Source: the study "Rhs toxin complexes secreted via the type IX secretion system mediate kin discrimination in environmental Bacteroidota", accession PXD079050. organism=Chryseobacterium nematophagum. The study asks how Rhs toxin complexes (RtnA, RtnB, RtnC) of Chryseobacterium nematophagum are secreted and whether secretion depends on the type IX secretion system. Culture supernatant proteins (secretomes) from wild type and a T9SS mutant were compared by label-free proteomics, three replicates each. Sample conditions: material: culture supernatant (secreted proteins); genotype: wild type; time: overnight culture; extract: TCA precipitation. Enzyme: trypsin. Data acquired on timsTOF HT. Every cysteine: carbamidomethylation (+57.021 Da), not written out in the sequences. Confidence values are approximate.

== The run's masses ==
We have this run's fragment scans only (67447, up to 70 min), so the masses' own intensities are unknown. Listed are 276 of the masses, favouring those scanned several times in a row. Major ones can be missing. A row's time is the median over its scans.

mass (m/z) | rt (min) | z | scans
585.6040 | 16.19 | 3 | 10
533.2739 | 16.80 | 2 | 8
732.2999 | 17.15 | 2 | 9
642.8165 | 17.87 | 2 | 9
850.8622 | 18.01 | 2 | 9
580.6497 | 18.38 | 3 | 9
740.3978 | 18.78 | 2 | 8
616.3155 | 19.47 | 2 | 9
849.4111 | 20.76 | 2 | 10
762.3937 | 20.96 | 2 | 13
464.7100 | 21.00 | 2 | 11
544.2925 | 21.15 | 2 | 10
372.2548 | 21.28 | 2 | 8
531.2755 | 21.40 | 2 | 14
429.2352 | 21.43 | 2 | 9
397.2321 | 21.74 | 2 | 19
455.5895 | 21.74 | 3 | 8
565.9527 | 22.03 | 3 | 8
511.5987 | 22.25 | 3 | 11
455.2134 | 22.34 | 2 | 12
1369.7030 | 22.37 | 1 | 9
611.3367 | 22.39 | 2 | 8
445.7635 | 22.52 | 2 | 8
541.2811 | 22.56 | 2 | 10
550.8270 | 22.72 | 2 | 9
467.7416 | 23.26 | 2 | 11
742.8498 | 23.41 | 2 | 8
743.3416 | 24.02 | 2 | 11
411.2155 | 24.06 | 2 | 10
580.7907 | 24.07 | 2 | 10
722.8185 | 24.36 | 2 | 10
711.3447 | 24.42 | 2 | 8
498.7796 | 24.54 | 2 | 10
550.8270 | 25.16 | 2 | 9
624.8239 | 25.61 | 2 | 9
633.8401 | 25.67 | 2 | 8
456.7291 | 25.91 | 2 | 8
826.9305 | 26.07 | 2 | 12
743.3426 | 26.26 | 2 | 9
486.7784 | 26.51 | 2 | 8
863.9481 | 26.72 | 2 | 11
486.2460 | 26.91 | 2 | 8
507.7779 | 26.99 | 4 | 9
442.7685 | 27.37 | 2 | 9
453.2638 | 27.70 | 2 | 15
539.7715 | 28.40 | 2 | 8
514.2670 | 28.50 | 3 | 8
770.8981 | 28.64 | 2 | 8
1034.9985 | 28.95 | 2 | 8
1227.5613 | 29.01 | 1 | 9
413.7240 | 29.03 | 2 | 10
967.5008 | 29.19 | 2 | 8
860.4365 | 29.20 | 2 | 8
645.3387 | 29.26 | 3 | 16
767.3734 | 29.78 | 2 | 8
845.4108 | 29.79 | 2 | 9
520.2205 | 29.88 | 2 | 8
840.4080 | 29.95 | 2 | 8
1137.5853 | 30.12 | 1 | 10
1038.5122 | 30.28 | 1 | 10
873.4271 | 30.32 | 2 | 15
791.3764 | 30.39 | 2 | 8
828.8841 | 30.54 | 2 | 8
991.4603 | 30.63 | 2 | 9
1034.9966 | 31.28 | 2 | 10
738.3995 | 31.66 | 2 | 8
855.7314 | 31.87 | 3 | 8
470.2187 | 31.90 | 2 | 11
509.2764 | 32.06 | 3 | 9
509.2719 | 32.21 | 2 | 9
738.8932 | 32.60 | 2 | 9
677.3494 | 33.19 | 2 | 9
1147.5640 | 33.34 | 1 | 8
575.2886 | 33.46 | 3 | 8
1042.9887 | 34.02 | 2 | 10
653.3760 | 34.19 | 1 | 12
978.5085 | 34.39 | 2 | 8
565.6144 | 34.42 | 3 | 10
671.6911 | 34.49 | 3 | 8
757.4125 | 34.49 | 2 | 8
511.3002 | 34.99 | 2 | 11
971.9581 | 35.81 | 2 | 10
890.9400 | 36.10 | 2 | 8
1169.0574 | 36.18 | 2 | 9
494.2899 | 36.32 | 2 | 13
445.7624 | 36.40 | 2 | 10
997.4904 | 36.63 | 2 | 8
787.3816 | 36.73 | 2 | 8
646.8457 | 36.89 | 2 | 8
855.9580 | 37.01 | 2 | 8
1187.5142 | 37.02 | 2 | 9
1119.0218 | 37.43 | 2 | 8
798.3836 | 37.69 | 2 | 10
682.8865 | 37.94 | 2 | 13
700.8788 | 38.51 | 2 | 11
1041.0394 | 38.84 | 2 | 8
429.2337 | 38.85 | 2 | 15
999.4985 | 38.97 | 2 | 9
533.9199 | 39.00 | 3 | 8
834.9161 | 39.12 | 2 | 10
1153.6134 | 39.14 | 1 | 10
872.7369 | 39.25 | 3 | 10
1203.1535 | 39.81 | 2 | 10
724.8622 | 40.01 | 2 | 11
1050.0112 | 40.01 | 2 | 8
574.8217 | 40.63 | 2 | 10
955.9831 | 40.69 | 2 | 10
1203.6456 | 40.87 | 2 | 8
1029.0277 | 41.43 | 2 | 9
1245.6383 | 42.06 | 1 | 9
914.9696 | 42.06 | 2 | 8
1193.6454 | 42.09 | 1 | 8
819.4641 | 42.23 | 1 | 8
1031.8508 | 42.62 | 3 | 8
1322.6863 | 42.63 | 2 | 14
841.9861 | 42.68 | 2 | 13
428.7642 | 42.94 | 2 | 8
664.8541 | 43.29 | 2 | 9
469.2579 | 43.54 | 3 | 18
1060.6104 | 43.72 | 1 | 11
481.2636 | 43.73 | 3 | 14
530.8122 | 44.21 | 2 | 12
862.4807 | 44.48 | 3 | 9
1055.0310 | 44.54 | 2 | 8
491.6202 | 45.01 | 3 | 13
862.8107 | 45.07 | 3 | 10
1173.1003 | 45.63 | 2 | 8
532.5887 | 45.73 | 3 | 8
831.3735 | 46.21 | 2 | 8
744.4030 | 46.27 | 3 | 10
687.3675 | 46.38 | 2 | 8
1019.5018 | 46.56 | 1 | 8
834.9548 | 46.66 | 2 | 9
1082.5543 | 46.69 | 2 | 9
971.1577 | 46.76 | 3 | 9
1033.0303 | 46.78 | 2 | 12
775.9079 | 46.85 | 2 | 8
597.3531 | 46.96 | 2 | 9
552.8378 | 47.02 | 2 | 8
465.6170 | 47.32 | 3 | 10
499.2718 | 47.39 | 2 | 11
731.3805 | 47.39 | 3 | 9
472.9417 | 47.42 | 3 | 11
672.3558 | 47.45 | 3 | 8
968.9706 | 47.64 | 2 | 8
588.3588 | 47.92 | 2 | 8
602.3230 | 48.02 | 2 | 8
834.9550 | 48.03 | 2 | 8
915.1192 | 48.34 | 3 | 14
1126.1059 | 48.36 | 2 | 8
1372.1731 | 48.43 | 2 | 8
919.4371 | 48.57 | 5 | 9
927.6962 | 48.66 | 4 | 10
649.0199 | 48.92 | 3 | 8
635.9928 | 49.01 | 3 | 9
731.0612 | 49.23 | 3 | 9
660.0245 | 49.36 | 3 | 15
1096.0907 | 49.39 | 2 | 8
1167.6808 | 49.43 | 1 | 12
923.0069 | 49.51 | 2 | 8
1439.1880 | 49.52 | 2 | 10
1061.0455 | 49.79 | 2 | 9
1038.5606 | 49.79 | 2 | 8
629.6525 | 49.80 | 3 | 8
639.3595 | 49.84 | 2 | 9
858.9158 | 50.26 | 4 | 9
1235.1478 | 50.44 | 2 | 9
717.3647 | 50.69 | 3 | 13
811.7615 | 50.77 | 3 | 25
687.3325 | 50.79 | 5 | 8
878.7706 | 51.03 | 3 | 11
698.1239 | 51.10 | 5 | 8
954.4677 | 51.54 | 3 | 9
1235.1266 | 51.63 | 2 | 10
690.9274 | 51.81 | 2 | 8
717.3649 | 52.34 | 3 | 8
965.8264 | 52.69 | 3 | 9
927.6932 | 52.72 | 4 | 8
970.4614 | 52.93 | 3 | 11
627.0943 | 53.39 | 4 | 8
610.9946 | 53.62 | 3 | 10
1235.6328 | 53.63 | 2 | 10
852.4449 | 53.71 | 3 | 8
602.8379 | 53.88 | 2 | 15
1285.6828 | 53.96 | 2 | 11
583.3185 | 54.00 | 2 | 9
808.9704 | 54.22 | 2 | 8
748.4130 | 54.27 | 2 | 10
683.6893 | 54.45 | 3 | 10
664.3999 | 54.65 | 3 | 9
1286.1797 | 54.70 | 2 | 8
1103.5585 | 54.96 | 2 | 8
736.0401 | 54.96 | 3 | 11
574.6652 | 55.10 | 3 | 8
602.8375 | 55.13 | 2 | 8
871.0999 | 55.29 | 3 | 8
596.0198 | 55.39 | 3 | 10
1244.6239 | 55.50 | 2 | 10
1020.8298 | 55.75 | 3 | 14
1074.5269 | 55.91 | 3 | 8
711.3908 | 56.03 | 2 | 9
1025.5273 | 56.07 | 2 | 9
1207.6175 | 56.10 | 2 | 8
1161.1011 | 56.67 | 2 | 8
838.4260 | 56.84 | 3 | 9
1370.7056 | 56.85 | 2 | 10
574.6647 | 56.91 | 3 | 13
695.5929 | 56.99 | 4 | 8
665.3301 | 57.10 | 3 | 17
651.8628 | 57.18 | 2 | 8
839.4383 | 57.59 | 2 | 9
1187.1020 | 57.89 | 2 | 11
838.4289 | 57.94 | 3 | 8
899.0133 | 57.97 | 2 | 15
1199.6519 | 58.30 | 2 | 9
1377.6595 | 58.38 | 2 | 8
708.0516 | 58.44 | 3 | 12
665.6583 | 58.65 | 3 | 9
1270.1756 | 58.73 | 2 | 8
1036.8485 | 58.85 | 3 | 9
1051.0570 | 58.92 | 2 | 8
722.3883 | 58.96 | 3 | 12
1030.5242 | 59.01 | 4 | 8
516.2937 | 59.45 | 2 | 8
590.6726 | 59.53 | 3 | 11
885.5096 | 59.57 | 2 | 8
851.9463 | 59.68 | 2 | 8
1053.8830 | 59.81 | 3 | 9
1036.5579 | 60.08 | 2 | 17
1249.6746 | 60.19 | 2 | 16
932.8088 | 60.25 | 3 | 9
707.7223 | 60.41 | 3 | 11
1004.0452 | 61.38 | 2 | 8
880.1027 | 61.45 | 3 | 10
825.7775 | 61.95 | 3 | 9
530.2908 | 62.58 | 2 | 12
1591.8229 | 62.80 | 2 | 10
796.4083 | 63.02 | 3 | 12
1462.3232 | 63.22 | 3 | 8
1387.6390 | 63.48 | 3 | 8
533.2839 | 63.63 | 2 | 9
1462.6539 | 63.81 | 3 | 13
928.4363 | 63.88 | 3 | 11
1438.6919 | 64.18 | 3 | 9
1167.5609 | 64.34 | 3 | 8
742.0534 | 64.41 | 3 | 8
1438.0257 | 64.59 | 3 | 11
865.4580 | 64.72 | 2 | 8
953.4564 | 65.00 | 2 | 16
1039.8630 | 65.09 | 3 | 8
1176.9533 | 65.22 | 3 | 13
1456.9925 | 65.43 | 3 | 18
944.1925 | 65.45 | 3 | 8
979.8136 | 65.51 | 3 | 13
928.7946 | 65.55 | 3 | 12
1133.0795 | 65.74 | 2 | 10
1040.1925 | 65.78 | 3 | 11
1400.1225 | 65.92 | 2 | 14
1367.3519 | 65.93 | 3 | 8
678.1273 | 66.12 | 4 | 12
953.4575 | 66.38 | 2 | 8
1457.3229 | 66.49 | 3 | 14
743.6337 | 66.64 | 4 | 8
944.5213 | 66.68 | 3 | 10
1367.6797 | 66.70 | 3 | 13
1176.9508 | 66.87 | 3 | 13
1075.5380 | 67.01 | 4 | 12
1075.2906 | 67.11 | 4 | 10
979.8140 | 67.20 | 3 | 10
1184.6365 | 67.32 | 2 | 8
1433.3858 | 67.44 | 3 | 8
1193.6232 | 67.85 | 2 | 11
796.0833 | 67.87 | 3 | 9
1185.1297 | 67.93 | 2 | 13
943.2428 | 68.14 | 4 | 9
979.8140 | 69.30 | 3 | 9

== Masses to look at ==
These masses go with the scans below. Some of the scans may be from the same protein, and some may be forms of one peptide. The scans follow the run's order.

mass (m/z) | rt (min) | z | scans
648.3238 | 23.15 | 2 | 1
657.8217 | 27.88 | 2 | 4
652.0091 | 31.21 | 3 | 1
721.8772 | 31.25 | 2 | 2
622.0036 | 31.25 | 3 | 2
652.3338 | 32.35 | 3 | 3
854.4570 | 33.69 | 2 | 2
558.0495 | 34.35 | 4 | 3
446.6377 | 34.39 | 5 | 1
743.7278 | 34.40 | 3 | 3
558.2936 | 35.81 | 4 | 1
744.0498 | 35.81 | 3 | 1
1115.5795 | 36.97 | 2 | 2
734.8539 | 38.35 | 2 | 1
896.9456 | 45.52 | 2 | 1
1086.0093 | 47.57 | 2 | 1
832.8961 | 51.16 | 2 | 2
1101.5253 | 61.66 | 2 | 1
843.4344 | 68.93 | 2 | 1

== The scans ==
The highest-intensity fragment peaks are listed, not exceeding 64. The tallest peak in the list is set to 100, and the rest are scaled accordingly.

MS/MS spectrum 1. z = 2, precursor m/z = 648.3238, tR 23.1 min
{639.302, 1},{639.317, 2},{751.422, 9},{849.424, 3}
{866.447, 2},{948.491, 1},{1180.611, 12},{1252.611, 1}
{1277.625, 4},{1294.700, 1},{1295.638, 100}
Annotated peaks:
  751.422 y6
  866.447 y7
  1180.611 y10
  849.424 y7-17
  948.491 y8-17
  639.317 precursor-18^2
  1295.638 precursor
Best candidate: DNTVDSGIYRR
Posterior probability: 90%
Protein: T9SS C-terminal target domain-containing protein (D1632_14900, A0A3M7L9F9)

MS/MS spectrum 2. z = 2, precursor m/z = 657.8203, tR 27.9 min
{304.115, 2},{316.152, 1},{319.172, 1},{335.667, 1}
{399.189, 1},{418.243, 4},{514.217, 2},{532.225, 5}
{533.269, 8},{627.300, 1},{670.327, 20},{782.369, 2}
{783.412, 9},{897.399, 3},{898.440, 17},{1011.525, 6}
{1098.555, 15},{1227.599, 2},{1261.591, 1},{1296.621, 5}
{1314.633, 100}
Annotated peaks:
  319.172 y3
  418.243 y4
  533.269 y5
  670.327 y6
  335.667 y6^2
  783.412 y7
  898.440 y8
  1011.525 y9
  1098.555 y10
  1227.599 y11
  304.115 b3
  532.225 b5
  782.369 b7
  897.399 b8
  399.189 b4-18
  514.217 b5-18
  627.300 b6-18
  1314.633 precursor
  316.152 internal SID
Best candidate: SESIDIHDVSGR
Posterior probability: 99%
Protein: T9SS C-terminal target domain-containing protein (D1632_14900, A0A3M7L9F9)

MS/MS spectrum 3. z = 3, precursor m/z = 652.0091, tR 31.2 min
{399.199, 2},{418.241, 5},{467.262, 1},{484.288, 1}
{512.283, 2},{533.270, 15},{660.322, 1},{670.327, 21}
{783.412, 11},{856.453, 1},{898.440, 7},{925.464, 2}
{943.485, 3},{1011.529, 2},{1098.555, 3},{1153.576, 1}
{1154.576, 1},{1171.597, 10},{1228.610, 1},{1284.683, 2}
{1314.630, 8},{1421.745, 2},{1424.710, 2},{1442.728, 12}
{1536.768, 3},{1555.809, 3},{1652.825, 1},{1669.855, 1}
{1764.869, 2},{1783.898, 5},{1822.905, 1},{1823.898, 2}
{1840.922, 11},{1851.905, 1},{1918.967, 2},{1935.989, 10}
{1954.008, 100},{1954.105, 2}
Compared with scan 2, the neutral mass is about 639.38 Da heavier. Recurring here: scan 2's y4, y5, y6, y7, y8, y9 and y10. Moved by the same mass: that scan's b3 to 943.485 (b9 here), b5 to 1171.597 (b11 here), b7 to 1421.745 (b13 here), b8 to 1536.768 (b14 here).
Annotated peaks:
  418.241 y4
  533.270 y5
  670.327 y6
  783.412 y7
  898.440 y8
  1011.529 y9
  1098.555 y10
  1314.630 y12
  1442.728 y13
  1555.809 y14
  1669.855 y15
  1783.898 y16
  1840.922 y17
  399.199 b4
  512.283 b5
  856.453 b8
  943.485 b9
  1171.597 b11
  1284.683 b12
  1421.745 b13
  1536.768 b14
  1424.710 y13-18
  1652.825 y15-17
  1822.905 y17-18
  1823.898 y17-17
  1153.576 b11-18
  1154.576 b11-17
  484.288 a5
  1954.008 precursor
Best candidate: LGNNLKSESIDIHDVSGR
Posterior probability: 99%
Protein: T9SS C-terminal target domain-containing protein (D1632_14900, A0A3M7L9F9)

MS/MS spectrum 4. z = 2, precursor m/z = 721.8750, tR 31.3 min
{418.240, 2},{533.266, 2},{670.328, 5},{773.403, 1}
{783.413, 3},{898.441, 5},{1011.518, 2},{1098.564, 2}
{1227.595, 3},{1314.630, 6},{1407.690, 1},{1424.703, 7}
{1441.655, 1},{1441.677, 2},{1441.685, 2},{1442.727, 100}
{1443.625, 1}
Compared with scan 2, the neutral mass is about 128.11 Da heavier. The peaks in common include scan 2's y4, y5, y6, y7, y8, y9, y10 and y11.
Annotated peaks:
  418.240 y4
  533.266 y5
  670.328 y6
  783.413 y7
  898.441 y8
  1011.518 y9
  1098.564 y10
  1227.595 y11
  1314.630 y12
  773.403 b7
  1442.727 precursor
Best candidate: KSESIDIHDVSGR
Posterior probability: 90%
Protein: T9SS C-terminal target domain-containing protein (D1632_14900, A0A3M7L9F9)

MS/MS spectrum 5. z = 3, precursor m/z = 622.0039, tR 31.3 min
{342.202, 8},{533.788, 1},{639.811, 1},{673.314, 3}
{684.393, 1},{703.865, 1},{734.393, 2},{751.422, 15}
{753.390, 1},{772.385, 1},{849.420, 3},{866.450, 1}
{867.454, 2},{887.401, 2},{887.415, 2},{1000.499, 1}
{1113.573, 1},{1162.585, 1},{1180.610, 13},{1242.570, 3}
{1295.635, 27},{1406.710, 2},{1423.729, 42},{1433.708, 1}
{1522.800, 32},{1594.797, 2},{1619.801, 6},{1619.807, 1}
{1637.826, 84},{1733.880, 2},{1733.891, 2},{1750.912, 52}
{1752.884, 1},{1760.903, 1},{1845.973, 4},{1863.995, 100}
Compared with scan 1, this peptide measures about 568.36 Da heavier. The peaks in common include that scan's y6, y7 and y10.
Annotated peaks:
  751.422 y6
  866.450 y7
  533.788 y9^2
  1180.610 y10
  1295.635 y11
  1423.729 y12
  1522.800 y13
  1637.826 y14
  1750.912 y15
  342.202 b3
  684.393 b6
  1113.573 b10
  734.393 y6-17
  849.420 y7-17
  639.811 y11-17^2
  1406.710 y12-17
  753.390 y13-17^2
  1619.807 y14-18
  1733.880 y15-17
  1863.995 precursor
Best candidate: ILDVKDNTVDSGIYRR
Posterior probability: 99%
Protein: T9SS C-terminal target domain-containing protein (D1632_14900, A0A3M7L9F9)

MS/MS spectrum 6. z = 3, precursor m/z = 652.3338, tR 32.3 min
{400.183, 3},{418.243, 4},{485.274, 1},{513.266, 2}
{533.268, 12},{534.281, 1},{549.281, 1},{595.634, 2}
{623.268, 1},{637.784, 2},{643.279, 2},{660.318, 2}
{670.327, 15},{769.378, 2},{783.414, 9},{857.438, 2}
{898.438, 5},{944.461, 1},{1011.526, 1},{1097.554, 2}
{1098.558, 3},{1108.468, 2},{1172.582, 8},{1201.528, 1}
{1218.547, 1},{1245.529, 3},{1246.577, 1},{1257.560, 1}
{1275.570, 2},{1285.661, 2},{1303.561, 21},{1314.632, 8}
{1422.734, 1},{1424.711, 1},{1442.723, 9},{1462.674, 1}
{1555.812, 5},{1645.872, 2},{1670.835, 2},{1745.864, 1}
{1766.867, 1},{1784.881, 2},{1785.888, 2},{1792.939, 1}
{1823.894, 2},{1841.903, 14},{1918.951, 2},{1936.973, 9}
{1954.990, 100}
Relative to scan 3, the neutral mass is about 0.97 Da heavier. Shared peaks include scan 3's y6, y7, y8, y9, y10, y12, y13 and y14. Moved by the same mass: scan 3's b4 to 400.183, b5 to 513.266, b8 to 857.438, b9 to 944.461, b11 to 1172.582.
Annotated peaks:
  418.243 y4
  533.268 y5
  670.327 y6
  783.414 y7
  898.438 y8
  1011.526 y9
  1098.558 y10
  1314.632 y12
  1442.723 y13
  1555.812 y14
  1670.835 y15
  1784.881 y16
  595.634 y16^3
  1841.903 y17
  400.183 b4
  513.266 b5
  857.438 b8
  944.461 b9
  1172.582 b11
  1285.661 b12
  1422.734 b13
  769.378 b14^2
  1424.711 y13-18
  1766.867 y16-18
  1823.894 y17-18
  485.274 a5
  1954.990 precursor
  1785.888 y16 isotope
Best candidate: LGNN[Deamidated]LKSESIDIHDVSGR
Posterior probability: 60%
Next best: LGN[Deamidated]NLKSESIDIHDVSGR (35%)
The doubt is over which residue is modified.
Protein: T9SS C-terminal target domain-containing protein (D1632_14900, A0A3M7L9F9)

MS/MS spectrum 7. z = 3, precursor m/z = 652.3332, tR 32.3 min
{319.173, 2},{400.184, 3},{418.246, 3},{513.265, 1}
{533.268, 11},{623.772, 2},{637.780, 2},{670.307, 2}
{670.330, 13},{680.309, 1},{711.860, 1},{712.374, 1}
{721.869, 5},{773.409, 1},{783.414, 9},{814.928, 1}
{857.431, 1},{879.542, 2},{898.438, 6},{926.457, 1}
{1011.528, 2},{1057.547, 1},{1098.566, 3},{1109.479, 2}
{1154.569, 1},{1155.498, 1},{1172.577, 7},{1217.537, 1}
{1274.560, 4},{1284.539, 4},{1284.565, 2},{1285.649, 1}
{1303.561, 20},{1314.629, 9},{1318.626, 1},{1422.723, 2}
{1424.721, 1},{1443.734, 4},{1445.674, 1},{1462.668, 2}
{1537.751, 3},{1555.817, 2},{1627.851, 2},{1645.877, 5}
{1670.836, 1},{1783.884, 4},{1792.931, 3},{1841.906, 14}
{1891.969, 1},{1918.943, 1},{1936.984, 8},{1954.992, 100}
Relative to scan 3, the neutral mass is about 0.97 Da heavier. Recurring here: scan 3's y5, y6, y7, y8, y9, y10, y12 and y14. Moved by the same mass: scan 3's b5 to 513.265, b8 to 857.431, b11 to 1172.577, b12 to 1285.649, b13 to 1422.723.
Annotated peaks:
  319.173 y3
  418.246 y4
  533.268 y5
  670.330 y6
  783.414 y7
  898.438 y8
  1011.528 y9
  1098.566 y10
  1314.629 y12
  721.869 y13^2
  1555.817 y14
  1670.836 y15
  1841.906 y17
  400.184 b4
  513.265 b5
  857.431 b8
  1057.547 b10
  1172.577 b11
  1285.649 b12
  1422.723 b13
  711.860 b13^2
  1537.751 b14
  1424.721 y13-18
  926.457 b9-18
  1154.569 b11-18
  1954.992 precursor
Best candidate: LGNN[Deamidated]LKSESIDIHDVSGR
Posterior probability: 65%
Next best: LGN[Deamidated]NLKSESIDIHDVSGR (30%)
The doubt is over which residue is modified.
Protein: T9SS C-terminal target domain-containing protein (D1632_14900, A0A3M7L9F9)

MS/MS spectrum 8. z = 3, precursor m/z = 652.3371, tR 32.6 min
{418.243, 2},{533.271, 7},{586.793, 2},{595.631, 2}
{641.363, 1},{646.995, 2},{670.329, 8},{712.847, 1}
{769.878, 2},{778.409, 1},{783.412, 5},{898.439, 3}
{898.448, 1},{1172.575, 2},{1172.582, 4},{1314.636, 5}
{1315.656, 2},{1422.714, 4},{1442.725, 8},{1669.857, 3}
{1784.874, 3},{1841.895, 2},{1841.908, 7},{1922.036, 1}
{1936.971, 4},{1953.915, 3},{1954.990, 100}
Compared with scan 3, this peptide measures about 0.98 Da heavier. The peaks in common include that scan's y4, y5, y6, y7, y8, y12, y13 and y15. Moved by the same mass: that scan's b11 to 1172.582, b13 to 1422.714, y16 to 1784.874, y17 to 1841.895.
Annotated peaks:
  418.243 y4
  533.271 y5
  670.329 y6
  783.412 y7
  898.439 y8
  1314.636 y12
  1442.725 y13
  778.409 y14^2
  1669.857 y15
  1784.874 y16
  595.631 y16^3
  1841.895 y17
  641.363 b6
  1172.582 b11
  586.793 b11^2
  1422.714 b13
  1954.990 precursor
Best candidate: LGN[Deamidated]NLKSESIDIHDVSGR
Posterior probability: 70%
Next best: LGNN[Deamidated]LKSESIDIHDVSGR (30%)
The doubt is over which residue is modified.
Protein: T9SS C-terminal target domain-containing protein (D1632_14900, A0A3M7L9F9)

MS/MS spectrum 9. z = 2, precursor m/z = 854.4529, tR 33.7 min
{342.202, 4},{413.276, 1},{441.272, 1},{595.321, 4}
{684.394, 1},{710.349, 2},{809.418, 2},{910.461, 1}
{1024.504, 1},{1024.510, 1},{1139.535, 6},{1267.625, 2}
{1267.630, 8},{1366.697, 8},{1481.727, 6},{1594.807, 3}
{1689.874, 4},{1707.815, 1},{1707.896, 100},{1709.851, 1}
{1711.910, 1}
Relative to scan 5, the neutral mass is about 156.10 Da lighter. Shared peaks include scan 5's b3 and b6. Moved by the same mass: that scan's y6 to 595.321 (y5 here), y7 to 710.349 (y6 here), y10 to 1024.504 (y9 here), y11 to 1139.535 (y10 here), y12 to 1267.625 (y11 here).
Annotated peaks:
  595.321 y5
  710.349 y6
  809.418 y7
  910.461 y8
  1024.504 y9
  1139.535 y10
  1267.625 y11
  1366.697 y12
  1481.727 y13
  1594.807 y14
  342.202 b3
  441.272 b4
  684.394 b6
  413.276 a4
  1707.896 precursor
Best candidate: ILDVKDNTVDSGIYR
Posterior probability: 99%
Protein: T9SS C-terminal target domain-containing protein (D1632_14900, A0A3M7L9F9)

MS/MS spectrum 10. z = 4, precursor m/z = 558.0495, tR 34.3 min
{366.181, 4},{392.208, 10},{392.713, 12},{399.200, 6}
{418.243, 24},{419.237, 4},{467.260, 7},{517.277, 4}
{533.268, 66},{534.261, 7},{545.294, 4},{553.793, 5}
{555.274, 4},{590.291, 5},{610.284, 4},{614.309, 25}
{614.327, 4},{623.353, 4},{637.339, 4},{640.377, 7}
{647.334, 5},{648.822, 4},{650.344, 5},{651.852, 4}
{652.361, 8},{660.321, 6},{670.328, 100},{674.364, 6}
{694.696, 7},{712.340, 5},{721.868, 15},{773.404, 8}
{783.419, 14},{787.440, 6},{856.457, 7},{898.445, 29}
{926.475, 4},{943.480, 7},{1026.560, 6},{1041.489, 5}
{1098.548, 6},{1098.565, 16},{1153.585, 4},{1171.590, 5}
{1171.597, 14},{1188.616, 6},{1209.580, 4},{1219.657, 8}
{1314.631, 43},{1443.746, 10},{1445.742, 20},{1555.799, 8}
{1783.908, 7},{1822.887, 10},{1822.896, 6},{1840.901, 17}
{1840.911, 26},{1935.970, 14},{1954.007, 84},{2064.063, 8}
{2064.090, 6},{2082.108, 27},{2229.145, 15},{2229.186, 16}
Compared with scan 3, this peptide measures about 275.16 Da heavier. Shared peaks include that scan's y6, y7, y8, y10, y12, y14, y16 and y17. Shifted by that mass: that scan's b4 to 674.364 (b6 here), b5 to 787.440 (b7 here).
Annotated peaks:
  418.243 y4
  533.268 y5
  670.328 y6
  783.419 y7
  392.208 y7^2
  898.445 y8
  1098.548 y10
  614.309 y11^2
  1314.631 y12
  721.868 y13^2
  1555.799 y14
  1783.908 y16
  1840.911 y17
  1954.007 y18
  2082.108 y19
  694.696 y19^3
  674.364 b6
  787.440 b7
  1209.580 y11-18
  648.822 y12-18^2
  1822.896 y17-18
  1935.970 y18-18
  2064.090 y19-18
  553.793 precursor-17^4
  366.181 internal DIH
  399.200 internal LGNN
Best candidate: FKLGNNLKSESIDIHDVSGR
Posterior probability: 99%
Protein: T9SS C-terminal target domain-containing protein (D1632_14900, A0A3M7L9F9)

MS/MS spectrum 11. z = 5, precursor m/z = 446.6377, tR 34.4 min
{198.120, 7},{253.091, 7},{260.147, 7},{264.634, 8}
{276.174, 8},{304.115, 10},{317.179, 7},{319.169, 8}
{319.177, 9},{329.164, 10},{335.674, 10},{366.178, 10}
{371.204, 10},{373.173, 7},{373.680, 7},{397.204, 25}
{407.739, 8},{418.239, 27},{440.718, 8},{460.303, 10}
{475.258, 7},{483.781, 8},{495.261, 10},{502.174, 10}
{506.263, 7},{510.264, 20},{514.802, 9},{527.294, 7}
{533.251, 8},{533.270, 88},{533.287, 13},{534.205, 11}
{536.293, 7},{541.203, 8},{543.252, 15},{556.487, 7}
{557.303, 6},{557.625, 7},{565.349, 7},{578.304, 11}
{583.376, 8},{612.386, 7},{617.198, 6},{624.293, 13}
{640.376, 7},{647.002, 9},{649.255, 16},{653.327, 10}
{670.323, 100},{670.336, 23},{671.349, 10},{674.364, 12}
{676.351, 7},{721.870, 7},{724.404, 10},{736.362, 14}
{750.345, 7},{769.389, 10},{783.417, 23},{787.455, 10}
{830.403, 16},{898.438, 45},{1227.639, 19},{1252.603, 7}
Same neutral mass as scan 10, in a different charge state and at about the same time. The peaks in common include that scan's b6, b7, y4, y5, y6, y7, y8 and y13^2.
Annotated peaks:
  319.169 y3
  418.239 y4
  533.270 y5
  670.323 y6
  783.417 y7
  898.438 y8
  506.263 y9^2
  721.870 y13^2
  276.174 b2
  674.364 b6
  787.455 b7
  440.718 y8-18^2
  769.389 y14-18^2
  557.303 b10-18^2
  304.115 internal SES
  366.178 internal DIH
Best candidate: FKLGNNLKSESIDIHDVSGR
Posterior probability: 99%
Protein: T9SS C-terminal target domain-containing protein (D1632_14900, A0A3M7L9F9)

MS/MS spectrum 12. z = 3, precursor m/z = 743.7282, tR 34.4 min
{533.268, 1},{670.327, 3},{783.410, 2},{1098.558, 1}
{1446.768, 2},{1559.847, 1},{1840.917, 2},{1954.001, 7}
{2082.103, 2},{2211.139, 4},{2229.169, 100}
Same neutral mass as scan 10, in a different charge state and at about the same time. Shared peaks include scan 10's y5, y6, y7, y10, y17, y18 and y19.
Annotated peaks:
  533.268 y5
  670.327 y6
  783.410 y7
  1098.558 y10
  1840.917 y17
  1954.001 y18
  2082.103 y19
  1446.768 b13
  1559.847 b14
  2229.169 precursor
Best candidate: FKLGNNLKSESIDIHDVSGR
Posterior probability: 90%
Protein: T9SS C-terminal target domain-containing protein (D1632_14900, A0A3M7L9F9)

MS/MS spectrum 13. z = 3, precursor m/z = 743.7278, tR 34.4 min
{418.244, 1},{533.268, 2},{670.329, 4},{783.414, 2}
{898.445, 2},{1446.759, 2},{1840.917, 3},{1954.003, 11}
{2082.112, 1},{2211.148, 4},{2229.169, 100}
The same precursor as scan 12 and at about the same time. Shared peaks include that scan's b13, y5, y6, y7, y17, y18 and y19.
Annotated peaks:
  418.244 y4
  533.268 y5
  670.329 y6
  783.414 y7
  898.445 y8
  1840.917 y17
  1954.003 y18
  2082.112 y19
  1446.759 b13
  2229.169 precursor
Best candidate: FKLGNNLKSESIDIHDVSGR
Posterior probability: 90%
Protein: T9SS C-terminal target domain-containing protein (D1632_14900, A0A3M7L9F9)

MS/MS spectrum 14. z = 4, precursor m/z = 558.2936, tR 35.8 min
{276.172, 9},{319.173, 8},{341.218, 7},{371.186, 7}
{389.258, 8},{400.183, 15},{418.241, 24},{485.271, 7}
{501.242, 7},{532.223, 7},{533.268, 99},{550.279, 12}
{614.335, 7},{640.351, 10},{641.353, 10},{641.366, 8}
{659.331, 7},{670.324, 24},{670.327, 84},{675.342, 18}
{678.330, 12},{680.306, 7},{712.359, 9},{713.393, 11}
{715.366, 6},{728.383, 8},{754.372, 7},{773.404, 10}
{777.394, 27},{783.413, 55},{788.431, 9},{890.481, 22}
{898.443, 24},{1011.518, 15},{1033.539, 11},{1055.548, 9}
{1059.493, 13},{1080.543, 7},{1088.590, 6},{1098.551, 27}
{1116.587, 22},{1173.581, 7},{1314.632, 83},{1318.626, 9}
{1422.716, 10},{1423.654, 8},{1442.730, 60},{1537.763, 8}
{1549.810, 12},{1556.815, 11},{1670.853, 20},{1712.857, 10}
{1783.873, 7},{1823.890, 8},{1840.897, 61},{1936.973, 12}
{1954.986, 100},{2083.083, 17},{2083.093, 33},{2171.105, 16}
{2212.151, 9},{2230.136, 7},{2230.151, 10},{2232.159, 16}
Compared with scan 10, this peptide measures about 0.98 Da heavier. Recurring here: scan 10's y4, y5, y6, y7, y8, y10 and y12. Shifted by that mass: scan 10's b6 to 675.342, b7 to 788.431, y18 to 1954.986, y19 to 2083.083.
Annotated peaks:
  319.173 y3
  418.241 y4
  533.268 y5
  670.327 y6
  783.413 y7
  898.443 y8
  1011.518 y9
  1098.551 y10
  1314.632 y12
  1442.730 y13
  1670.853 y15
  1954.986 y18
  2083.083 y19
  276.172 b2
  389.258 b3
  675.342 b6
  788.431 b7
  1080.543 y10-18
  1823.890 y17-18
  1936.973 y18-18
  1033.539 y19-17^2
  715.366 b13-18^2
  2230.151 precursor
  400.183 internal LGNN[Deamidated]
Best candidate: FKLGNN[Deamidated]LKSESIDIHDVSGR
Posterior probability: 55%
Next best: FKLGN[Deamidated]NLKSESIDIHDVSGR (40%)
The doubt is over which residue is modified.
Protein: T9SS C-terminal target domain-containing protein (D1632_14900, A0A3M7L9F9)

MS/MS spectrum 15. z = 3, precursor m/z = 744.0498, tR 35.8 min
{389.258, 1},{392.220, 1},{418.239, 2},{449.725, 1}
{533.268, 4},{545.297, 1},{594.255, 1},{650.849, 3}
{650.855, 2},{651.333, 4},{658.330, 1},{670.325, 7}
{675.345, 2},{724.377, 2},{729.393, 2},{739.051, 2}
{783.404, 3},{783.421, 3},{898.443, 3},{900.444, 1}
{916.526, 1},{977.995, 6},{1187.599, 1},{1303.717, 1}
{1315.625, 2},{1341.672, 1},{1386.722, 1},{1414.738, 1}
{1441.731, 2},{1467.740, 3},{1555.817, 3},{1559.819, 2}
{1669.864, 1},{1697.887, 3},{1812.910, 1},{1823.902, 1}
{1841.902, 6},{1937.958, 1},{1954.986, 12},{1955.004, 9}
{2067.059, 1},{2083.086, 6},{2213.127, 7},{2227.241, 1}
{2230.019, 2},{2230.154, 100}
Relative to scan 10, this peptide measures about 0.96 Da heavier. The peaks in common include scan 10's y4, y5, y6, y7, y8 and y14. Shifted by that mass: that scan's y17 to 1841.902, y18 to 1954.986, y19 to 2083.086.
Annotated peaks:
  418.239 y4
  533.268 y5
  670.325 y6
  783.404 y7
  898.443 y8
  449.725 y8^2
  1555.817 y14
  1841.902 y17
  1954.986 y18
  977.995 y18^2
  2083.086 y19
  389.258 b3
  675.345 b6
  916.526 b8
  724.377 b13^2
  1697.887 b15
  1812.910 b16
  1823.902 y17-18
  1937.958 y18-17
  658.330 b6-17
  2230.154 precursor
Best candidate: FKLGNN[Deamidated]LKSESIDIHDVSGR
Posterior probability: 55%
Next best: FKLGN[Deamidated]NLKSESIDIHDVSGR (45%)
The doubt is over which residue is modified.
Protein: T9SS C-terminal target domain-containing protein (D1632_14900, A0A3M7L9F9)

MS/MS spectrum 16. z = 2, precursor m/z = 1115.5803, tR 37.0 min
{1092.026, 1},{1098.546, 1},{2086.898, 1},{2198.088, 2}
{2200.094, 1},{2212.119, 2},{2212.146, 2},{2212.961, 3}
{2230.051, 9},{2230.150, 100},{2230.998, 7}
Annotated peaks:
  1098.546 y10
  2230.150 precursor
Best candidate: FKLGN[Deamidated]NLKSESIDIHDVSGR
Posterior probability: 25%
Next best: FKLGNN[Deamidated]LKSESIDIHDVSGR (25%); FKLGNNLKSESIDIHDVSGR as its M+1 isotope (10%)
A deamidated peptide is hard to tell from a heavier isotope of the unmodified one.
Protein: T9SS C-terminal target domain-containing protein (D1632_14900, A0A3M7L9F9), if the peptide is right

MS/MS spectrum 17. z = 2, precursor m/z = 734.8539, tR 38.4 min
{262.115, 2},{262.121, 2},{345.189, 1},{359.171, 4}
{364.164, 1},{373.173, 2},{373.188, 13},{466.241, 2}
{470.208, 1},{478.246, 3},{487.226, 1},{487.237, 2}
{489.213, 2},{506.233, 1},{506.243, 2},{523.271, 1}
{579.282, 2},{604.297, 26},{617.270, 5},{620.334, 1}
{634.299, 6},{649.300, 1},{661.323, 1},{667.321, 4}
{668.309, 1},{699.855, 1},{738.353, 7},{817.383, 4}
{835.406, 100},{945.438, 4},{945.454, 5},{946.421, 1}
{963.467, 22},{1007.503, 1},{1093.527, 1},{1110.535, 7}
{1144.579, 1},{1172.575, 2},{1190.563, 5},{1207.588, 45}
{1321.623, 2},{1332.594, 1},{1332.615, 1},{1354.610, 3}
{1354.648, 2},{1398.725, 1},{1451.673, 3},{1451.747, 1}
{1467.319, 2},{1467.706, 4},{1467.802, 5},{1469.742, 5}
Annotated peaks:
  466.241 y4
  667.321 y6
  738.353 y7
  835.406 y8
  963.467 y9
  1110.535 y10
  1207.588 y11
  604.297 y11^2
  1321.623 y12
  661.323 y12^2
  262.121 b2
  359.171 b3
  506.243 b4
  634.299 b5
  649.300 y6-18
  945.454 y9-18
  1190.563 y11-17
  489.213 b4-17
  617.270 b5-17
  478.246 a4
  373.188 internal PFQ
Best candidate: FNPFQPASNGYAR
Posterior probability: 99%
Protein: T9SS C-terminal target domain-containing protein (D1632_14900, A0A3M7L9F9)

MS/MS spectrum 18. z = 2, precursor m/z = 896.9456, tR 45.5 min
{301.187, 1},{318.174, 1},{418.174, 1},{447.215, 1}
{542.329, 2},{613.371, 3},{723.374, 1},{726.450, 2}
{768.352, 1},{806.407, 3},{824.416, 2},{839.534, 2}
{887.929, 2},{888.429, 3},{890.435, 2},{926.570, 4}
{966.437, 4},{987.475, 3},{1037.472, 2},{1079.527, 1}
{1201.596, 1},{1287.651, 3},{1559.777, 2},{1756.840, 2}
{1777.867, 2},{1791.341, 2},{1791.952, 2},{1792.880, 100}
Annotated peaks:
  318.174 y3
  447.215 y4
  723.374 y6
  824.416 y7
  987.475 y8
  1201.596 y10
  806.407 b7
  887.929 precursor-18^2
  888.429 precursor-17^2
  1792.880 precursor
Best candidate: KDNFSTIYTYLENGK
Posterior probability: 90%
Protein: SusF/SusE family outer membrane protein (D1632_09155, A0A3M7LAJ1)
Further peaks fit a co-eluting peptide: MTNASDDMSLLAIQGPK (2+), giving y3 301.187, b4 418.174, y5 542.329, y7 726.450, y8 839.534, y9 926.570, y12 1287.651, y15 1559.777

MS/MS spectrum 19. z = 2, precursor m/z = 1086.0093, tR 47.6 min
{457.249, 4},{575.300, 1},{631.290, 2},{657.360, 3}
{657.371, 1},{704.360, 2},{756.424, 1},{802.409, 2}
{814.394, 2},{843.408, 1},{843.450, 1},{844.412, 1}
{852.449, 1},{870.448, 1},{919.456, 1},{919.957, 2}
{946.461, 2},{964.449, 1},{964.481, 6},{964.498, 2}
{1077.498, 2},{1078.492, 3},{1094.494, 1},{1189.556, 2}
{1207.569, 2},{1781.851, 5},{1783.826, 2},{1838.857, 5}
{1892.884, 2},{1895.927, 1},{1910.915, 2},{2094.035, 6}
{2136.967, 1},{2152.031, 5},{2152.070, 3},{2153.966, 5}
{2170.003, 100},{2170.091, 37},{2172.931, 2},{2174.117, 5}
Annotated peaks:
  457.249 y3
  657.360 y5
  756.424 y6
  843.450 y7
  814.394 y13^2
  1781.851 y15
  1838.857 y16
  631.290 b7
  1892.884 y17-17
  946.461 y17-18^2
  1077.498 precursor-17^2
Best candidate: FNAGPGSQYQDYSVSIYFK
Posterior probability: 90%
Protein: T9SS C-terminal target domain-containing protein (D1632_14900, A0A3M7L9F9)

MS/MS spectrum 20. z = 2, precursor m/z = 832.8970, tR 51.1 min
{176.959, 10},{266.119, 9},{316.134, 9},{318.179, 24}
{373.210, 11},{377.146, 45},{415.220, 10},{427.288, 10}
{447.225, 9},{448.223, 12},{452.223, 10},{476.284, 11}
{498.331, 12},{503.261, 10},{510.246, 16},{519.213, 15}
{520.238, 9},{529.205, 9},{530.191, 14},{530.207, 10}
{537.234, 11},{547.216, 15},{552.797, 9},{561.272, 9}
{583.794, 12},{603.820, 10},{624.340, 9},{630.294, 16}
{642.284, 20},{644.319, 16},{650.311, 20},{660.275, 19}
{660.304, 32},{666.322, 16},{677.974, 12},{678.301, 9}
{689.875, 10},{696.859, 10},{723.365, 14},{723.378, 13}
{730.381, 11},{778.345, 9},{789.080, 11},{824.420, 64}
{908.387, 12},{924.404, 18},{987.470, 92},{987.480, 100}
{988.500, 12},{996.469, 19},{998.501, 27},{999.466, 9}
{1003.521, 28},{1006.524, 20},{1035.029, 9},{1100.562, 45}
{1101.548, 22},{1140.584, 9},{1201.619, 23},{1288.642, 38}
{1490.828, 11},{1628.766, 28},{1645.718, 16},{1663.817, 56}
Relative to scan 18, this peptide measures about 128.10 Da lighter. The peaks in common include scan 18's y3, y4, y6, y7, y8 and y10. Shifted by that mass: scan 18's b7 to 678.301 (b6 here).
Annotated peaks:
  318.179 y3
  447.225 y4
  723.365 y6
  824.420 y7
  987.480 y8
  1100.562 y9
  1201.619 y10
  1288.642 y11
  377.146 b3
  678.301 b6
  547.216 b5-18
  660.304 b6-18
  924.404 b8-18
  650.311 a6
  520.238 internal YLEN
Best candidate: DNFSTIYTYLENGK
Posterior probability: 99%
Protein: SusF/SusE family outer membrane protein (D1632_09155, A0A3M7LAJ1)

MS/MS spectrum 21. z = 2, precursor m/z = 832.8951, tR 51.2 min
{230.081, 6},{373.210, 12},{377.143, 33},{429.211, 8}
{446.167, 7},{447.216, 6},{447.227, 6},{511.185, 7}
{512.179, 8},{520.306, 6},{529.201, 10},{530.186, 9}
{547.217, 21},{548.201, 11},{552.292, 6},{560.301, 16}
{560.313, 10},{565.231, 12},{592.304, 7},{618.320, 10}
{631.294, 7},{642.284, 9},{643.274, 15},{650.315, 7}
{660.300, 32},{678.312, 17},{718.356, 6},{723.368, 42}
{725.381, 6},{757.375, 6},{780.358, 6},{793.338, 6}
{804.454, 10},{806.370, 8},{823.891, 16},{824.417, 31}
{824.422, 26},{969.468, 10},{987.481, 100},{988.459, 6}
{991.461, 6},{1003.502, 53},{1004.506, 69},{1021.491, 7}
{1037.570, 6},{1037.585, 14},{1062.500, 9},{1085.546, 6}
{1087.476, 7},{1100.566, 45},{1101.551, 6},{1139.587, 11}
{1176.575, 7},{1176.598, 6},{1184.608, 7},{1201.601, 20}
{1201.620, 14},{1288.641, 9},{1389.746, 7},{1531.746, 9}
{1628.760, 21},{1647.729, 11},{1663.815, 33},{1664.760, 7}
Same precursor as scan 20 and at about the same time. The peaks in common include scan 20's b6, y4, y6, y7, y8, y9, y10 and y11.
Annotated peaks:
  447.216 y4
  560.301 y5
  723.368 y6
  824.417 y7
  987.481 y8
  1100.566 y9
  1201.601 y10
  1288.641 y11
  718.356 y12^2
  230.081 b2
  377.143 b3
  565.231 b5
  678.312 b6
  429.211 y4-18
  969.468 y8-18
  592.304 y10-18^2
  1531.746 y13-18
  446.167 b4-18
  547.217 b5-18
  548.201 b5-17
  660.300 b6-18
  1087.476 b9-18
  650.315 a6
  823.891 precursor-18^2
Best candidate: DNFSTIYTYLENGK
Posterior probability: 99%
Protein: SusF/SusE family outer membrane protein (D1632_09155, A0A3M7LAJ1)

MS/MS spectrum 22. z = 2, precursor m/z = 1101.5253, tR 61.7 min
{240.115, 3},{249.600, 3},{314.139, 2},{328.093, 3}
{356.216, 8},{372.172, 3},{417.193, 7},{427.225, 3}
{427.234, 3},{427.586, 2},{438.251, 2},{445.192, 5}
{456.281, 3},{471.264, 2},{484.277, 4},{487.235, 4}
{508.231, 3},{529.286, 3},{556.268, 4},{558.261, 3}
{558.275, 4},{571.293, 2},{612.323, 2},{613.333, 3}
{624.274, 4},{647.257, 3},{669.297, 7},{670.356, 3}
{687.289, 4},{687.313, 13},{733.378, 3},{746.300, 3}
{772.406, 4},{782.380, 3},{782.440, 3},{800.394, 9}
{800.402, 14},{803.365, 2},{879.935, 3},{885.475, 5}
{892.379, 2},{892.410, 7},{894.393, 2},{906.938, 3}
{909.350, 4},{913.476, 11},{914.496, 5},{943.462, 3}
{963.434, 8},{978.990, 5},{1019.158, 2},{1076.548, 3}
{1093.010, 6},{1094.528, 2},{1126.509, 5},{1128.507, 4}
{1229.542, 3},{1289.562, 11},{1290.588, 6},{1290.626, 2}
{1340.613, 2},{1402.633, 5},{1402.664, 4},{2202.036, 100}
Annotated peaks:
  892.410 y7
  963.434 y8
  1126.509 y9
  1289.562 y10
  1402.633 y11
  943.462 y16^2
  978.990 y17^2
  445.192 b6
  558.275 b7
  687.313 b8
  800.394 b9
  913.476 b10
  1076.548 b11
  438.251 y4-18
  669.297 b8-18
  782.380 b9-18
  417.193 a6
  772.406 a9
  1093.010 precursor-17^2
  2202.036 precursor
  356.216 internal LEL
Best candidate: MGGAGALELIYYACEFTHAK
Posterior probability: 99%
Protein: Class I SAM-dependent methyltransferase (D1632_03440, A0A3M7LFZ7)

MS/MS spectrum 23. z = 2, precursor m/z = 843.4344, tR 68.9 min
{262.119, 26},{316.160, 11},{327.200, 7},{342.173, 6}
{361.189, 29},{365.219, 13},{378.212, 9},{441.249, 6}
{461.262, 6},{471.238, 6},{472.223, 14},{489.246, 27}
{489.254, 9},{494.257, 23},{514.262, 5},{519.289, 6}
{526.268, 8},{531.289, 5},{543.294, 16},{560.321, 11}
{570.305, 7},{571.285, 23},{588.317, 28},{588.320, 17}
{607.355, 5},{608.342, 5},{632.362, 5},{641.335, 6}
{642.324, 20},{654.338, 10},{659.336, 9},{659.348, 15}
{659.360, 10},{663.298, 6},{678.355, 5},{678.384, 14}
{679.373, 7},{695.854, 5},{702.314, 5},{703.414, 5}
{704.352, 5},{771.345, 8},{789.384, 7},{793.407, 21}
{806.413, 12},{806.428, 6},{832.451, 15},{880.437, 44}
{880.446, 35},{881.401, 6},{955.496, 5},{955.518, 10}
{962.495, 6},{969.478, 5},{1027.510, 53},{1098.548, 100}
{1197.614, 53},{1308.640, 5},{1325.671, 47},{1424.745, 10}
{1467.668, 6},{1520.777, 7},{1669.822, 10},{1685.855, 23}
Annotated peaks:
  365.219 y3
  494.257 y4
  607.355 y5
  678.384 y6
  793.407 y7
  880.437 y8
  1027.510 y9
  514.262 y9^2
  1098.548 y10
  1197.614 y11
  1325.671 y12
  1424.745 y13
  262.119 b2
  361.189 b3
  489.246 b4
  588.317 b5
  659.348 b6
  806.413 b7
  1308.640 y12-17
  654.338 y12-18^2
  704.352 y13-17^2
  1520.777 y14-18
  471.238 b4-18
  472.223 b4-17
  570.305 b5-18
  571.285 b5-17
  641.335 b6-18
  642.324 b6-17
  789.384 b7-17
  560.321 a5
  1685.855 precursor
  441.249 internal NVQV
Best candidate: FNVQVAFSDALEFAK
Posterior probability: 99%
Protein: SusF/SusE family outer membrane protein (D1632_09155, A0A3M7LAJ1)

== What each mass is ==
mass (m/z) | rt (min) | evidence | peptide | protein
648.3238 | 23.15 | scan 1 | DNTVDSGIYRR | T9SS C-terminal target domain-containing protein (A0A3M7L9F9)
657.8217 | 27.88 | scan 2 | SESIDIHDVSGR | T9SS C-terminal target domain-containing protein (A0A3M7L9F9)
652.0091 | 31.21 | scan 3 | LGNNLKSESIDIHDVSGR | T9SS C-terminal target domain-containing protein (A0A3M7L9F9)
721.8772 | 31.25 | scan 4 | KSESIDIHDVSGR | T9SS C-terminal target domain-containing protein (A0A3M7L9F9)
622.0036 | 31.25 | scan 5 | ILDVKDNTVDSGIYRR | T9SS C-terminal target domain-containing protein (A0A3M7L9F9)
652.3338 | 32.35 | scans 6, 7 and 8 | LGN[Deamidated]NLKSESIDIHDVSGR (site uncertain) | T9SS C-terminal target domain-containing protein (A0A3M7L9F9)
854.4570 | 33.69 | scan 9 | ILDVKDNTVDSGIYR | T9SS C-terminal target domain-containing protein (A0A3M7L9F9)
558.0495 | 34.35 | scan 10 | FKLGNNLKSESIDIHDVSGR | T9SS C-terminal target domain-containing protein (A0A3M7L9F9)
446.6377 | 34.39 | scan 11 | FKLGNNLKSESIDIHDVSGR | T9SS C-terminal target domain-containing protein (A0A3M7L9F9)
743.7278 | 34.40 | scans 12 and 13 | FKLGNNLKSESIDIHDVSGR | T9SS C-terminal target domain-containing protein (A0A3M7L9F9)
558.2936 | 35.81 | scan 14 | FKLGNN[Deamidated]LKSESIDIHDVSGR (site uncertain) | T9SS C-terminal target domain-containing protein (A0A3M7L9F9)
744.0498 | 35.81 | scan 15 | FKLGNN[Deamidated]LKSESIDIHDVSGR (site uncertain) | T9SS C-terminal target domain-containing protein (A0A3M7L9F9)
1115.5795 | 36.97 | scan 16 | FKLGN[Deamidated]NLKSESIDIHDVSGR (only a guess) | T9SS C-terminal target domain-containing protein (A0A3M7L9F9), if the peptide is right
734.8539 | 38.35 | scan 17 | FNPFQPASNGYAR | T9SS C-terminal target domain-containing protein (A0A3M7L9F9)
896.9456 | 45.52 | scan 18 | KDNFSTIYTYLENGK | SusF/SusE family outer membrane protein (A0A3M7LAJ1)
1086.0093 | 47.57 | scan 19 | FNAGPGSQYQDYSVSIYFK | T9SS C-terminal target domain-containing protein (A0A3M7L9F9)
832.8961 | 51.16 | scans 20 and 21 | DNFSTIYTYLENGK | SusF/SusE family outer membrane protein (A0A3M7LAJ1)
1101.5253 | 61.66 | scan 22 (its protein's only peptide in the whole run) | MGGAGALELIYYACEFTHAK | Class I SAM-dependent methyltransferase (A0A3M7LFZ7) (rests on one peptide)
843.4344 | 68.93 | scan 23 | FNVQVAFSDALEFAK | SusF/SusE family outer membrane protein (A0A3M7LAJ1)

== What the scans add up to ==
- Scans 1, 2, 3, 4, 5, 6, 7, 8, 9, 10, 11, 12, 13, 14, 15, 17 and 19: 9 peptides of T9SS C-terminal target domain-containing protein (D1632_14900, A0A3M7L9F9). These scans cover residues 81-128 and 263-282 of its 325 residues. Scan 16 may belong here too.
- Scans 18, 20, 21 and 23: 3 peptides of SusF/SusE family outer membrane protein (D1632_09155, A0A3M7LAJ1). These scans cover residues 65-79 and 177-191 of its 368 residues.